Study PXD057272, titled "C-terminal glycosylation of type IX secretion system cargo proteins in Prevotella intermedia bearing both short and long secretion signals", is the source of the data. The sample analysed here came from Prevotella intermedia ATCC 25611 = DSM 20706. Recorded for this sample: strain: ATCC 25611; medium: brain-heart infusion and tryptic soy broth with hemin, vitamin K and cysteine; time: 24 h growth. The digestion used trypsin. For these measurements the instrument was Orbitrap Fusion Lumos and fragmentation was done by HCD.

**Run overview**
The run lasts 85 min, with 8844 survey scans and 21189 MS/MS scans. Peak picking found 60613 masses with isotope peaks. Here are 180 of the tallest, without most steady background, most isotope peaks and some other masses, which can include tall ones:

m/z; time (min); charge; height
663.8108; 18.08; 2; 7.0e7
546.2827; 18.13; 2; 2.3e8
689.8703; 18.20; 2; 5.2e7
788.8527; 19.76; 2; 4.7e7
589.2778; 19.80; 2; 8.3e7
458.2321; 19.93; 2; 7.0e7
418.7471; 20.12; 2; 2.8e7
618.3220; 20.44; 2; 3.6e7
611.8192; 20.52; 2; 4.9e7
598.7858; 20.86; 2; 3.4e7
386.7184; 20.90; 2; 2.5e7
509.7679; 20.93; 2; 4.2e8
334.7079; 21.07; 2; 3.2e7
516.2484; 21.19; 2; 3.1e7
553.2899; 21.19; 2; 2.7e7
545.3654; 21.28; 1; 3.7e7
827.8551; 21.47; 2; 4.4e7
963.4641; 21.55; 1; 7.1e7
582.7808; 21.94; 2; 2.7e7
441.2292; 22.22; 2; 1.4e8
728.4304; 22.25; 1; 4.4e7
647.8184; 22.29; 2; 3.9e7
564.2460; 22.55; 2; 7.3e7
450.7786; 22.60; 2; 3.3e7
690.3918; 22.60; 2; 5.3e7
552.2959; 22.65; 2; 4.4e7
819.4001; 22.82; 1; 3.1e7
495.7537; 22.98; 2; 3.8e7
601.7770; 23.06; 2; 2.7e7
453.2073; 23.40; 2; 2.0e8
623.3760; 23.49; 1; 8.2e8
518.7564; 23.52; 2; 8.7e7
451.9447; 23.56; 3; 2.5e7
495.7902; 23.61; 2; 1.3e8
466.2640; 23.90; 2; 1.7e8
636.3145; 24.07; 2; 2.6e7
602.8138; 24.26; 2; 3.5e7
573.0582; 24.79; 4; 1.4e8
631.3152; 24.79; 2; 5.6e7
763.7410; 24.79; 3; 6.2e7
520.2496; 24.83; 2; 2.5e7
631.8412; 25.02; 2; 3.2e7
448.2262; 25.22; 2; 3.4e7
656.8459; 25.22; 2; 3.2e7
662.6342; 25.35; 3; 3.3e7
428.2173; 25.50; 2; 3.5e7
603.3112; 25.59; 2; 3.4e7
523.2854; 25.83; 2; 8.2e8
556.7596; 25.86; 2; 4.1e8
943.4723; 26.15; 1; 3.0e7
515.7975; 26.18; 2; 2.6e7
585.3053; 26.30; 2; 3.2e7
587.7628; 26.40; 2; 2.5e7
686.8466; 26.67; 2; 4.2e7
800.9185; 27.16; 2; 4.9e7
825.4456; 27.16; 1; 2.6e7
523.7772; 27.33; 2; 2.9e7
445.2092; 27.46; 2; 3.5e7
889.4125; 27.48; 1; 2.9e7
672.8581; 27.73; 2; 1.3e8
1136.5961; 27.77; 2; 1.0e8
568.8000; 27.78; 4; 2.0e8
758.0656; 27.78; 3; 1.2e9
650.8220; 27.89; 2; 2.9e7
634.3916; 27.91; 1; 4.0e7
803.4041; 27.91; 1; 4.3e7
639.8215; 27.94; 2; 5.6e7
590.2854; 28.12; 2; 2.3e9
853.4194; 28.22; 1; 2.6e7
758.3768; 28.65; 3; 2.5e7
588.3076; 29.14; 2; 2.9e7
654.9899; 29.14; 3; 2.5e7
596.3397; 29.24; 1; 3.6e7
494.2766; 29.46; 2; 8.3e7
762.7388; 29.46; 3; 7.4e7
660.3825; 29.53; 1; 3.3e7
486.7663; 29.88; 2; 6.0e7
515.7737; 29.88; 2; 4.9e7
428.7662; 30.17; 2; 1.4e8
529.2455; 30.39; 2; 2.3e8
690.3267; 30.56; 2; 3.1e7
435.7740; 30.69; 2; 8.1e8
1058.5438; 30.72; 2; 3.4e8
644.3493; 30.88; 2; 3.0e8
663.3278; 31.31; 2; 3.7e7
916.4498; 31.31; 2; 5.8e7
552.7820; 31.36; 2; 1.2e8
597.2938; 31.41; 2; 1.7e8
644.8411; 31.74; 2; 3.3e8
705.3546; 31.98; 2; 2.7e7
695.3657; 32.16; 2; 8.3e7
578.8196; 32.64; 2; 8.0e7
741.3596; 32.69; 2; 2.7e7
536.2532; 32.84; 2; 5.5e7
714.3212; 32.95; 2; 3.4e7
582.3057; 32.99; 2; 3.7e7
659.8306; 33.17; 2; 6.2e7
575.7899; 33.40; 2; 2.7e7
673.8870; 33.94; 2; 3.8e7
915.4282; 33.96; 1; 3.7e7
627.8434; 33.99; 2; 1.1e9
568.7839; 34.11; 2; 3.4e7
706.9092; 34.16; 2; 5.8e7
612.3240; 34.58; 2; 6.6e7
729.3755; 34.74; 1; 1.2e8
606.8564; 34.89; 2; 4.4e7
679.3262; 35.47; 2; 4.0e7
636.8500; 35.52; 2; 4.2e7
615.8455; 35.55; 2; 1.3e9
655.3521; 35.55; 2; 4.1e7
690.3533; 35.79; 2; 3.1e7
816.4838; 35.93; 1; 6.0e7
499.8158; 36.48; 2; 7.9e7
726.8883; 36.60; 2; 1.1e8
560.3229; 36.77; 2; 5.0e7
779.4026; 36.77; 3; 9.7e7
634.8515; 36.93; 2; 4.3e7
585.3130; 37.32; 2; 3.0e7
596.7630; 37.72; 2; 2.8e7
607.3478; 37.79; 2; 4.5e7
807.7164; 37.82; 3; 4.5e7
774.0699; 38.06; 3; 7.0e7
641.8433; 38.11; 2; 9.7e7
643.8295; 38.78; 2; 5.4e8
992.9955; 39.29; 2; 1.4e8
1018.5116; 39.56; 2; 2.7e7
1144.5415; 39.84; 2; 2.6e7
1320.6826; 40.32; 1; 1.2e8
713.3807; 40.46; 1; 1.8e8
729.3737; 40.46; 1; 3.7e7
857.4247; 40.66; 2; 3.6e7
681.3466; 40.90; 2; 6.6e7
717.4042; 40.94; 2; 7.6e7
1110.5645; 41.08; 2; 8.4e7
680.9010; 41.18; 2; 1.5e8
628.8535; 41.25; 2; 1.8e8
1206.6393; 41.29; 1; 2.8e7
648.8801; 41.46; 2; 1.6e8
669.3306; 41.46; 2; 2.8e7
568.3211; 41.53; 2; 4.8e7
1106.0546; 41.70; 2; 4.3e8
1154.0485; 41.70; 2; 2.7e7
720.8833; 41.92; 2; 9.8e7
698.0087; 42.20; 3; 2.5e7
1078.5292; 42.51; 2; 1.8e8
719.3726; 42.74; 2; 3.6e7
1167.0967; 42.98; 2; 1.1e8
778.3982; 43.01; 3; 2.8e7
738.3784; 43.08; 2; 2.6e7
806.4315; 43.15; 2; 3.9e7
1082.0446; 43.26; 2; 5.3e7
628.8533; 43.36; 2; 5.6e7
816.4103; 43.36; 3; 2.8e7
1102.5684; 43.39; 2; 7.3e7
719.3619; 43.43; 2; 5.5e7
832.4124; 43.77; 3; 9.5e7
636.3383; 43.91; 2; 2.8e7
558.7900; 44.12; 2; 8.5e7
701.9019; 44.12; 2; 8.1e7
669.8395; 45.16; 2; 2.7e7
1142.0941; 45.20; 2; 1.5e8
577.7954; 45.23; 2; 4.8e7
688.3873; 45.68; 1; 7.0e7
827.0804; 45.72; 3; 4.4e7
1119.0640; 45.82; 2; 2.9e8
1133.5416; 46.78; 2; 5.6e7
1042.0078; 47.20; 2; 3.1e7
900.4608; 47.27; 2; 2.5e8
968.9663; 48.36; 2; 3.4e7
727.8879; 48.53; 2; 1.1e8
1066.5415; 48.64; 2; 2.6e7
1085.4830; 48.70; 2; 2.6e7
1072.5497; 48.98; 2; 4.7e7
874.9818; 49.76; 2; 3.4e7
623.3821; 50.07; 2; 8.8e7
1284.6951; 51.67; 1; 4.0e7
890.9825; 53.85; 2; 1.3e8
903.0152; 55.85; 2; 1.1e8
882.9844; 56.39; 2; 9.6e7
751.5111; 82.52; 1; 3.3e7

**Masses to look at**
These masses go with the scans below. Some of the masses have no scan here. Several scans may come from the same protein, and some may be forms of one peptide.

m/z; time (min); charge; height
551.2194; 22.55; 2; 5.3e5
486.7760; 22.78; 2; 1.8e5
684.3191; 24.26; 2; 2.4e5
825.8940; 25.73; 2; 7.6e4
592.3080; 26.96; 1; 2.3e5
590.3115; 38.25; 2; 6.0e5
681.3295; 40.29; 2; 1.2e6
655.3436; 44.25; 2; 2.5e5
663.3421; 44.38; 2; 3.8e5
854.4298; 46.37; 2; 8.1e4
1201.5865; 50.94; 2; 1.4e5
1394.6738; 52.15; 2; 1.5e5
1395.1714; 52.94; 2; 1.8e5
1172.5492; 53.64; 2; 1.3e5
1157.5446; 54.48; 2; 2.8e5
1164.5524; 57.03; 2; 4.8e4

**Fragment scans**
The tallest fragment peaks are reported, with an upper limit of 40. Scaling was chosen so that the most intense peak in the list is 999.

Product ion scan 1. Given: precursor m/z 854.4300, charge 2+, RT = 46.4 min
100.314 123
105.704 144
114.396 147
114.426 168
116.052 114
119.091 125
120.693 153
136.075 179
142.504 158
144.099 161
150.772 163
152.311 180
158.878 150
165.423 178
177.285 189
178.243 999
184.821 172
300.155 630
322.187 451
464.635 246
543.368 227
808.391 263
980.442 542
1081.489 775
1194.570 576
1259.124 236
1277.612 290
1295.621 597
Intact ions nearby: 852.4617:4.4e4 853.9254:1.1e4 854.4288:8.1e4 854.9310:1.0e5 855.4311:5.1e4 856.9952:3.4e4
Putative IDs: {"IGELTLTGDINGSDFR": "probable, 90%"}
Protein: Interpain A (pin0048, A9J7N5)
Interpreted peaks: b(3) at 300.155, y(2) at 322.187, y(7) at 808.391, y(9) at 980.442, y(10) at 1081.489, y(11) at 1194.570, y(12)-H2O at 1277.612, y(12) at 1295.621

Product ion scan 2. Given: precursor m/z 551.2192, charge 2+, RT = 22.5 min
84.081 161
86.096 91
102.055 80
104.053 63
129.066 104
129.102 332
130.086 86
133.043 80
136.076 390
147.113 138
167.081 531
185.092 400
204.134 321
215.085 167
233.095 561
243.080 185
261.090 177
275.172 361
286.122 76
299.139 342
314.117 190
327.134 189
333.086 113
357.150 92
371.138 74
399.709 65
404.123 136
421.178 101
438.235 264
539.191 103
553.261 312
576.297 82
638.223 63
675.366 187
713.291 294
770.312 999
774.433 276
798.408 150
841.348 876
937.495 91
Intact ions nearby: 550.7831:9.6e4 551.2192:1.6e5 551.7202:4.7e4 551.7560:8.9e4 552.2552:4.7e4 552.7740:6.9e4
Putative IDs: {"EMAGC[Carbamidomethyl]DYAGK": "confident, 99%"}
Protein: Interpain A (pin0048, A9J7N5)
Interpreted peaks: imm. K-NH3 at 84.081, a(1) at 102.055, imm. M at 104.053, internal AG at 129.066, y(1)-H2O at 129.102, y(1)-NH3 at 130.086, imm. C(cam) at 133.043, imm. Y at 136.076, y(1) at 147.113, y(2) at 204.134, a(2) at 233.095, b(2)-H2O at 243.080, b(2) at 261.090, y(3) at 275.172, b(3)-H2O at 314.117, internal GC[Carbamidomethyl]D at 333.086, y(6)²⁺ at 357.150, b(4)-H2O at 371.138, internal AGC[Carbamidomethyl]D at 404.123, y(8)²⁺ at 421.178, y(4) at 438.235, y(5) at 553.261, y(6) at 713.291, y(7) at 770.312, y(8) at 841.348

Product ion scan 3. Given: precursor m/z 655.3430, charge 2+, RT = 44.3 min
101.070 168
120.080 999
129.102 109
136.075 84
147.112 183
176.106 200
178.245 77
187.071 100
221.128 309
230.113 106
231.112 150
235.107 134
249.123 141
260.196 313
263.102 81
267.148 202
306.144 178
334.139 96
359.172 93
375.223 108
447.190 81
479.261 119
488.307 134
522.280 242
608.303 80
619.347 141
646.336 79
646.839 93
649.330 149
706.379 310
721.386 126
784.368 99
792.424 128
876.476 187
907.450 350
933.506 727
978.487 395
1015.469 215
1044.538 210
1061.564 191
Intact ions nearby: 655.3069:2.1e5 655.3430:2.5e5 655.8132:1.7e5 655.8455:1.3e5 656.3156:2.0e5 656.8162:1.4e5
Putative IDs: {"FTQGGLSMLDIK": "confident, 99%"}
Protein: Interpain A (pin0048, A9J7N5)
Interpreted peaks: imm. Q at 101.070, imm. F at 120.080, y(1)-H2O at 129.102, y(1) at 147.112, a(2) at 221.128, internal TQ at 230.113, b(2)-H2O at 231.112, b(2) at 249.123, y(2) at 260.196, b(3)-H2O at 359.172, y(3) at 375.223, internal SMLD at 447.190, y(4) at 488.307, y(10)-H2O²⁺ at 522.280, y(5) at 619.347, precursor-H2O²⁺ at 646.336, precursor-H2O²⁺ iso1 at 646.839, y(6) at 706.379, y(9) at 933.506, y(10)-NH3 at 1044.538, y(10) at 1061.564
Probably mixed in: ADFADALEFANK/2 at m/z 656.31, with b(2) at 187.071, b(3) at 334.139, y(4) at 479.261, y(5) at 608.303, y(6) at 721.386, y(7) at 792.424, y(8) at 907.450, y(9) at 978.487

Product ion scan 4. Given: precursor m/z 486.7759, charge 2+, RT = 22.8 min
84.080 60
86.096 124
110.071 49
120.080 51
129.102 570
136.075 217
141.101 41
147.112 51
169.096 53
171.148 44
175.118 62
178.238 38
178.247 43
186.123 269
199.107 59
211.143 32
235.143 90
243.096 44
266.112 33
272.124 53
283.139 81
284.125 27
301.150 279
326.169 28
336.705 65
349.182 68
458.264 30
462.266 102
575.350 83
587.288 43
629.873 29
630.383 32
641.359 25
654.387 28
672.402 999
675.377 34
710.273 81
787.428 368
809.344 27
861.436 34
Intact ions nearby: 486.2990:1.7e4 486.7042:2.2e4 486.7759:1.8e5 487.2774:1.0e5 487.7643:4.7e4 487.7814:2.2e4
Putative IDs: {"GKDPLLSSR": "confident, 99%"}
Protein: Interpain A (pin0048, A9J7N5)
Interpreted peaks: imm. K-NH3 at 84.080, imm. L/I at 86.096, b(2)-NH3 at 169.096, y(1) at 175.118, b(2) at 186.123, internal PL at 211.143, b(3)-H2O at 283.139, b(3)-NH3 at 284.125, b(3) at 301.150, internal DPL at 326.169, y(6)²⁺ at 336.705, y(3) at 349.182, y(8)²⁺ at 458.264, y(4) at 462.266, y(5) at 575.350, y(6)-H2O at 654.387, y(6) at 672.402, y(7) at 787.428

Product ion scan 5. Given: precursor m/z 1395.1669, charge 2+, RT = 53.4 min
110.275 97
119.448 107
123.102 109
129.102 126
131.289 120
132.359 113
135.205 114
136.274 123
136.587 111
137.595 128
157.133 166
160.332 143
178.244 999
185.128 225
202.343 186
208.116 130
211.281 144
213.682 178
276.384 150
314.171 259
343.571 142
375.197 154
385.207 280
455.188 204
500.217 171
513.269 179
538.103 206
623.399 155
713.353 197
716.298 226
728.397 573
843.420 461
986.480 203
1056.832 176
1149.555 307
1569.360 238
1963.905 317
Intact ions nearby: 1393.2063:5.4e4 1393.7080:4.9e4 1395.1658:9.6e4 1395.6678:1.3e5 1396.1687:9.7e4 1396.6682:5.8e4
Putative IDs: {"ALEAVDNIPVGGGDNFVYDN[Deamidated]GIFYTK": "likely, 80%"}
Protein: a variant or close relative of Interpain A (pin0048, A9J7N5), if the peptide is right
Interpreted peaks: y(1)-H2O at 129.102, a(2) at 157.133, b(2) at 185.128, b(3) at 314.171, b(4) at 385.207, y(6) at 728.397, y(7) at 843.420, y(18) at 1963.905

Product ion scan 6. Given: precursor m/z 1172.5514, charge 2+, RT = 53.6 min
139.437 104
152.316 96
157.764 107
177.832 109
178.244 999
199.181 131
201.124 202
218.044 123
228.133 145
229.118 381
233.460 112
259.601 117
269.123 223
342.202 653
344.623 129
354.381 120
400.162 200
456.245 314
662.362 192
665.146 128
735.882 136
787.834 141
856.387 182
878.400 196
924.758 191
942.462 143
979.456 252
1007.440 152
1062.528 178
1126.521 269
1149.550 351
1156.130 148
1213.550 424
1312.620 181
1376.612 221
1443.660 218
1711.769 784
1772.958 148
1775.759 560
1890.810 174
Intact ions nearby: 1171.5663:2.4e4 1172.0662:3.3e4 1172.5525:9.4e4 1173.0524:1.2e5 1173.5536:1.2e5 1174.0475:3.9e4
Putative IDs: {"IDLLNPGNMYSFTAE[Methyl]QDM[Oxidation]VR": "unlikely, 30%", "IDLLNPGNMYSFTAEQD[Methyl]M[Oxidation]VR": "unlikely, 5%"}
These differ only in where the modification sits.
Protein: Interpain A (pin0048, A9J7N5), if the peptide is right
Interpreted peaks, assuming the first: a(2) at 201.124, b(2) at 229.118, internal NPG at 269.123, b(3) at 342.202, internal PGNM at 400.162, internal DLLN at 456.245, y(7) at 878.400, y(8) at 979.456, y(9) at 1126.521, y(10)-CH4SO at 1149.550, y(10) at 1213.550, y(11)-CH4SO at 1312.620, y(11) at 1376.612, y(12)-CH4SO at 1443.660, y(15)-CH4SO at 1711.769, y(15) at 1775.759

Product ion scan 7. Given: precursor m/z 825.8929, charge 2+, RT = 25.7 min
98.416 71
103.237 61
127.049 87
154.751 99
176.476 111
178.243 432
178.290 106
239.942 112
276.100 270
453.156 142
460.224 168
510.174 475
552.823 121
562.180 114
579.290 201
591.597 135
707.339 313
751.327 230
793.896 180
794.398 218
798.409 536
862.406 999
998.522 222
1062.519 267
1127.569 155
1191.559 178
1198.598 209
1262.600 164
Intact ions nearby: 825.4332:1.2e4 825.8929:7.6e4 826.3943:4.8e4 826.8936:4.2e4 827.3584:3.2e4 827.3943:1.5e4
Putative IDs: {"AGM[Oxidation]LAESIPADM[Oxidation]REK": "probable, 90%"}
Protein: Interpain A (pin0048, A9J7N5)
Interpreted peaks: b(3) at 276.100, b(5) at 460.224, y(4) at 579.290, precursor-CH4SO²⁺ at 793.896, precursor-CH4SO²⁺ iso1 at 794.398, y(7)-CH4SO at 798.409, y(7) at 862.406, y(9)-CH4SO at 998.522, y(9) at 1062.519, y(10)-CH4SO at 1127.569, y(10) at 1191.559, y(11)-CH4SO at 1198.598, y(11) at 1262.600

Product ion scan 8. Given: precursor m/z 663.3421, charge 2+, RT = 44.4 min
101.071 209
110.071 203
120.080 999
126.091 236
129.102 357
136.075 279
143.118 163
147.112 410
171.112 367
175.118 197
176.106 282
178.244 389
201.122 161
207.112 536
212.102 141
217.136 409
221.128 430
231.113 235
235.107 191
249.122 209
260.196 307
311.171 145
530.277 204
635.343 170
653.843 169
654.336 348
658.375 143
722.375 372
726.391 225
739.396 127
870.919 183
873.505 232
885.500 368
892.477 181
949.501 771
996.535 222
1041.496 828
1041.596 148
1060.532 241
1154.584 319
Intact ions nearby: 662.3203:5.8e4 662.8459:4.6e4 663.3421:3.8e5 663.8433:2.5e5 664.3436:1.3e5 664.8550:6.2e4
Against scan 3, the neutral mass is about 16.00 Da heavier. The peaks in common include that scan's b(2), y(1) and y(2). Moved by the same mass: scan 3's y(5) to 635.343, y(6) to 722.375, y(9) to 949.501.
Putative IDs: {"FTQGGLSM[Oxidation]LDIK": "confident, 99%"}
Protein: Interpain A (pin0048, A9J7N5)
Interpreted peaks: imm. Q at 101.071, imm. F at 120.080, y(1)-H2O at 129.102, internal GL-CO at 143.118, y(1) at 147.112, internal GL at 171.112, internal LS at 201.122, a(2) at 221.128, b(2)-H2O at 231.113, b(2) at 249.122, y(2) at 260.196, y(10)-H2O²⁺ at 530.277, y(5) at 635.343, precursor-H2O²⁺ at 654.336, y(6)-CH4SO at 658.375, y(6) at 722.375, y(9)-CH4SO at 885.500, y(8) at 892.477, y(9) at 949.501, y(10)-NH3 at 1060.532

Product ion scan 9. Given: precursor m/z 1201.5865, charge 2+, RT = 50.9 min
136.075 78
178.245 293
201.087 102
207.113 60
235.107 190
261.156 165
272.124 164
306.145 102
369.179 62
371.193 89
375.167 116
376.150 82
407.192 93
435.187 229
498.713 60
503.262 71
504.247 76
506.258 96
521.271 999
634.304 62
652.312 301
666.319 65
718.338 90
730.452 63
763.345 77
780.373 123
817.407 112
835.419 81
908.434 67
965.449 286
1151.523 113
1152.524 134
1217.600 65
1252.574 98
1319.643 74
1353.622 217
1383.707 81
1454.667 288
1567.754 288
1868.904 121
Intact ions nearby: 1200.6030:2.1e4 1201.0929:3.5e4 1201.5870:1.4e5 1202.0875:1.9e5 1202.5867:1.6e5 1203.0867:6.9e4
Putative IDs: {"YAAEVSTLLTTTWGQQMPYNK": "confident, 99%"}
Protein: Interpain A (pin0048, A9J7N5)
Interpreted peaks: imm. Y at 136.075, internal AE at 201.087, a(2) at 207.113, b(2) at 235.107, y(2) at 261.156, internal AAE at 272.124, b(3) at 306.145, internal AAEV at 371.193, internal PYN at 375.167, y(3)-NH3 at 407.192, b(4) at 435.187, y(4)-H2O at 503.262, y(4)-NH3 at 504.247, y(4) at 521.271, y(5) at 652.312, y(6)-NH3 at 763.345, y(6) at 780.373, b(8)-H2O at 817.407, b(8) at 835.419, y(7) at 908.434, y(8) at 965.449, y(9) at 1151.523, y(9) iso1 at 1152.524, y(10) at 1252.574, y(11) at 1353.622, y(12) at 1454.667, y(13) at 1567.754, y(16) at 1868.904

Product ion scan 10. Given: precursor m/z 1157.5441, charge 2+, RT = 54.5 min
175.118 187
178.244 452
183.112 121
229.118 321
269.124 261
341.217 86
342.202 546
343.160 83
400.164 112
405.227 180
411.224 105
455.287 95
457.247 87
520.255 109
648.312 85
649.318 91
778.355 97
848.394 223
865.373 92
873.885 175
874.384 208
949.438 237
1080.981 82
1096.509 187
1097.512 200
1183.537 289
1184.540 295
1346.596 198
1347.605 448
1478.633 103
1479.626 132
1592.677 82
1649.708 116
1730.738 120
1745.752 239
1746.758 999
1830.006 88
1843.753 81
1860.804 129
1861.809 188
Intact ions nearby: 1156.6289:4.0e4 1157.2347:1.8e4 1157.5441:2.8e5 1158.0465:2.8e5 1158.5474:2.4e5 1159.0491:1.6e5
Putative IDs: {"IDLLNPGNMYSFTAEQDMVR": "confident, 99%"}
Protein: Interpain A (pin0048, A9J7N5)
Interpreted peaks: y(1) at 175.118, b(2) at 229.118, internal NPG at 269.124, internal LLN at 341.217, b(3) at 342.202, internal PGNM at 400.164, y(3) at 405.227, b(4) at 455.287, y(4) at 520.255, y(5) at 648.312, y(7) at 848.394, y(8) at 949.438, y(9) at 1096.509, y(9) iso1 at 1097.512, y(10) at 1183.537, y(10) iso1 at 1184.540, y(11) at 1346.596, y(15) at 1745.752

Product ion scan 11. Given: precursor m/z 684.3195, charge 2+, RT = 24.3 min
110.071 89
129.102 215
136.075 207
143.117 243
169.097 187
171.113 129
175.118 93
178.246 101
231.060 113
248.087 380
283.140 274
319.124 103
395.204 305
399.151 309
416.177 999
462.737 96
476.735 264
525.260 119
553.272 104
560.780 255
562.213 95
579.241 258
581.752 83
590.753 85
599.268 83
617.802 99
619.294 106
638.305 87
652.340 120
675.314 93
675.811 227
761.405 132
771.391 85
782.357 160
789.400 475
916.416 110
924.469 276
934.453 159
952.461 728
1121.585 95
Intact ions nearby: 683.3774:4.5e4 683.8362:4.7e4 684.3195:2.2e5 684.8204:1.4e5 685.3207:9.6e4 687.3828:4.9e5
Putative IDs: {"GIGSHTVHYPAND": "confident, 99%"}
Protein: Interpain A (pin0048, A9J7N5)
Interpreted peaks: imm. H at 110.071, imm. Y at 136.075, a(2) at 143.117, internal PA at 169.097, b(2) at 171.113, y(2)-NH3 at 231.060, y(2) at 248.087, internal PAN at 283.140, y(3) at 319.124, b(8)²⁺ at 395.204, y(4)-NH3 at 399.151, y(4) at 416.177, b(9)²⁺ at 476.735, b(10)²⁺ at 525.260, b(6) at 553.272, b(11)²⁺ at 560.780, y(5)-NH3 at 562.213, y(5) at 579.241, y(11)-NH3²⁺ at 590.753, y(11)²⁺ at 599.268, b(12)²⁺ at 617.802, b(7) at 652.340, precursor-H2O²⁺ at 675.314, precursor-NH3²⁺ at 675.811, a(8) at 761.405, b(8)-H2O at 771.391, b(8) at 789.400, y(8) at 916.416, a(9) at 924.469, b(9)-H2O at 934.453, b(9) at 952.461

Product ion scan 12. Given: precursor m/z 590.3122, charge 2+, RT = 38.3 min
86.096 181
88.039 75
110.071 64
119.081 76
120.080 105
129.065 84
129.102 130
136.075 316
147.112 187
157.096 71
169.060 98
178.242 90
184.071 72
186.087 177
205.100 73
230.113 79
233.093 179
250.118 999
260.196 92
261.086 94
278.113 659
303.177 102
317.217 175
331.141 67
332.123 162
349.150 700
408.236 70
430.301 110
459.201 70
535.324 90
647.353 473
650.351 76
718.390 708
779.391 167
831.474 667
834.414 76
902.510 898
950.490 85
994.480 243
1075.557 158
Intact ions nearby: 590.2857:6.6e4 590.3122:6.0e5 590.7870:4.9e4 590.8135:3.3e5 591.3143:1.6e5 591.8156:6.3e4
Putative IDs: {"NYALAGC[Carbamidomethyl]IGIK": "confident, 99%"}
Protein: Interpain A (pin0048, A9J7N5)
Interpreted peaks: imm. L/I at 86.096, internal AG at 129.065, y(1)-H2O at 129.102, imm. Y at 136.075, y(1) at 147.112, a(2) at 250.118, y(2) at 260.196, b(2)-NH3 at 261.086, b(2) at 278.113, y(3) at 317.217, b(3)-H2O at 331.141, b(3)-NH3 at 332.123, b(3) at 349.150, y(4) at 430.301, y(6) at 647.353, y(7) at 718.390, y(8) at 831.474, y(9) at 902.510

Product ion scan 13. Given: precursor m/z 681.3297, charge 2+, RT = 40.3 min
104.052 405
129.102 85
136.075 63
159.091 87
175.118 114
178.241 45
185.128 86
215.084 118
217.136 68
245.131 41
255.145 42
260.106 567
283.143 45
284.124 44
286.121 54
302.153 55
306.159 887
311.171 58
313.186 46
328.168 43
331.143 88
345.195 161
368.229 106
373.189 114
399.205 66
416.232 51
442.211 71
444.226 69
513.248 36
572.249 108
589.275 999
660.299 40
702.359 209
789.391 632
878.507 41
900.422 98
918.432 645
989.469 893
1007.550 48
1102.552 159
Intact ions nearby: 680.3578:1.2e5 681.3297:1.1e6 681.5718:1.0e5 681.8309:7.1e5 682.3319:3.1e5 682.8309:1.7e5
Putative IDs: {"AGMLAESIPADMR": "confident, 99%"}
Protein: Interpain A (pin0048, A9J7N5)
Interpreted peaks: imm. M at 104.052, y(1) at 175.118, internal LA at 185.128, internal ML-CO at 217.136, internal ML at 245.131, b(3) at 260.106, internal PAD at 284.124, internal GML at 302.153, y(2) at 306.159, a(4) at 345.195, b(4) at 373.189, a(5) at 416.232, b(5) at 444.226, y(5)-NH3 at 572.249, y(5) at 589.275, b(7) at 660.299, y(6) at 702.359, y(7) at 789.391, y(8)-H2O at 900.422, y(8) at 918.432, y(9) at 989.469, y(10) at 1102.552

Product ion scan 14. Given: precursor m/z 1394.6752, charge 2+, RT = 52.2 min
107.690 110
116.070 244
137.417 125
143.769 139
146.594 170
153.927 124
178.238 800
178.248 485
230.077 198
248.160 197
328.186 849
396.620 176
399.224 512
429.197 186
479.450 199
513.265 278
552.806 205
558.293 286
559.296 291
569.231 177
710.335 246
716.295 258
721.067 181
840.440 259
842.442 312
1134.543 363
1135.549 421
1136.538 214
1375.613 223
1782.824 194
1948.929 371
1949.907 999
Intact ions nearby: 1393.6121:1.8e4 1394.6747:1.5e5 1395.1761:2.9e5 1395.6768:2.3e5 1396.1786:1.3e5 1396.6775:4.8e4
Putative IDs: unknown

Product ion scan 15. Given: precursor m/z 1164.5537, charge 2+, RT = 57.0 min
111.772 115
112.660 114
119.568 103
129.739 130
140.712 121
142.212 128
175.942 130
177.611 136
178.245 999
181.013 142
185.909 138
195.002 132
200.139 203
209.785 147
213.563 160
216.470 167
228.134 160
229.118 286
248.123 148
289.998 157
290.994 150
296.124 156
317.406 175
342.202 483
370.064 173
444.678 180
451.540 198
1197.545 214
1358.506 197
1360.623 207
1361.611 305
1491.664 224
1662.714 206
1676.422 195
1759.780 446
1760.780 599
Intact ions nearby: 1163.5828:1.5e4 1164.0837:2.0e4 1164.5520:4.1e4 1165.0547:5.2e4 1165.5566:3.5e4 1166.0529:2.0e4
Putative IDs: {"IDLLNPGNMYSFTAE[Methyl]QDMVR": "unlikely, 25%", "IDLLNPGNMYSFTAEQD[Methyl]MVR": "unlikely, 5%"}
These differ only in where the modification sits.
Protein: Interpain A (pin0048, A9J7N5), if the peptide is right
Interpreted peaks, assuming the first: b(2) at 229.118, b(3) at 342.202, y(10) at 1197.545, y(11) at 1360.623, y(12) at 1491.664, y(14) at 1662.714, y(15) at 1759.780, y(15) iso1 at 1760.780

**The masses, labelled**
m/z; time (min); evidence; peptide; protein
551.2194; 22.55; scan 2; EMAGC[Carbamidomethyl]DYAGK; Interpain A (A9J7N5)
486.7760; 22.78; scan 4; GKDPLLSSR; Interpain A (A9J7N5)
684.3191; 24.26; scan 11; GIGSHTVHYPAND; Interpain A (A9J7N5)
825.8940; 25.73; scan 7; AGM[Oxidation]LAESIPADM[Oxidation]REK; Interpain A (A9J7N5)
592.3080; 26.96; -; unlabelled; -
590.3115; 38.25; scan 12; NYALAGC[Carbamidomethyl]IGIK; Interpain A (A9J7N5)
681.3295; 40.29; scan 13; AGMLAESIPADMR; Interpain A (A9J7N5)
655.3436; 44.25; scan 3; FTQGGLSMLDIK; Interpain A (A9J7N5)
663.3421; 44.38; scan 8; FTQGGLSM[Oxidation]LDIK; Interpain A (A9J7N5)
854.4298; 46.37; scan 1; IGELTLTGDINGSDFR; Interpain A (A9J7N5)
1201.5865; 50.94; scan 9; YAAEVSTLLTTTWGQQMPYNK; Interpain A (A9J7N5)
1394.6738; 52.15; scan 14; unlabelled; -
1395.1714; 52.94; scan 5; ALEAVDNIPVGGGDNFVYDN[Deamidated]GIFYTK (uncertain); a variant or close relative of Interpain A (A9J7N5), if the peptide is right
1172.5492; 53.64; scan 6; IDLLNPGNMYSFTAE[Methyl]QDM[Oxidation]VR (only a guess); Interpain A (A9J7N5), if the peptide is right
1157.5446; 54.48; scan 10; IDLLNPGNMYSFTAEQDMVR; Interpain A (A9J7N5)
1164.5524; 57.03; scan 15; IDLLNPGNMYSFTAE[Methyl]QDMVR (only a guess); Interpain A (A9J7N5), if the peptide is right

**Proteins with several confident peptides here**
- Scans 1, 2, 3, 4, 7, 8, 9, 10, 11, 12 and 13: 10 peptides of Interpain A (pin0048, A9J7N5). These scans cover residues 164-184, 216-228, 378-397, 416-446, 450-471, 580-590 and 626-634 of its 868 residues. Scans 5, 6 and 15 may belong here too.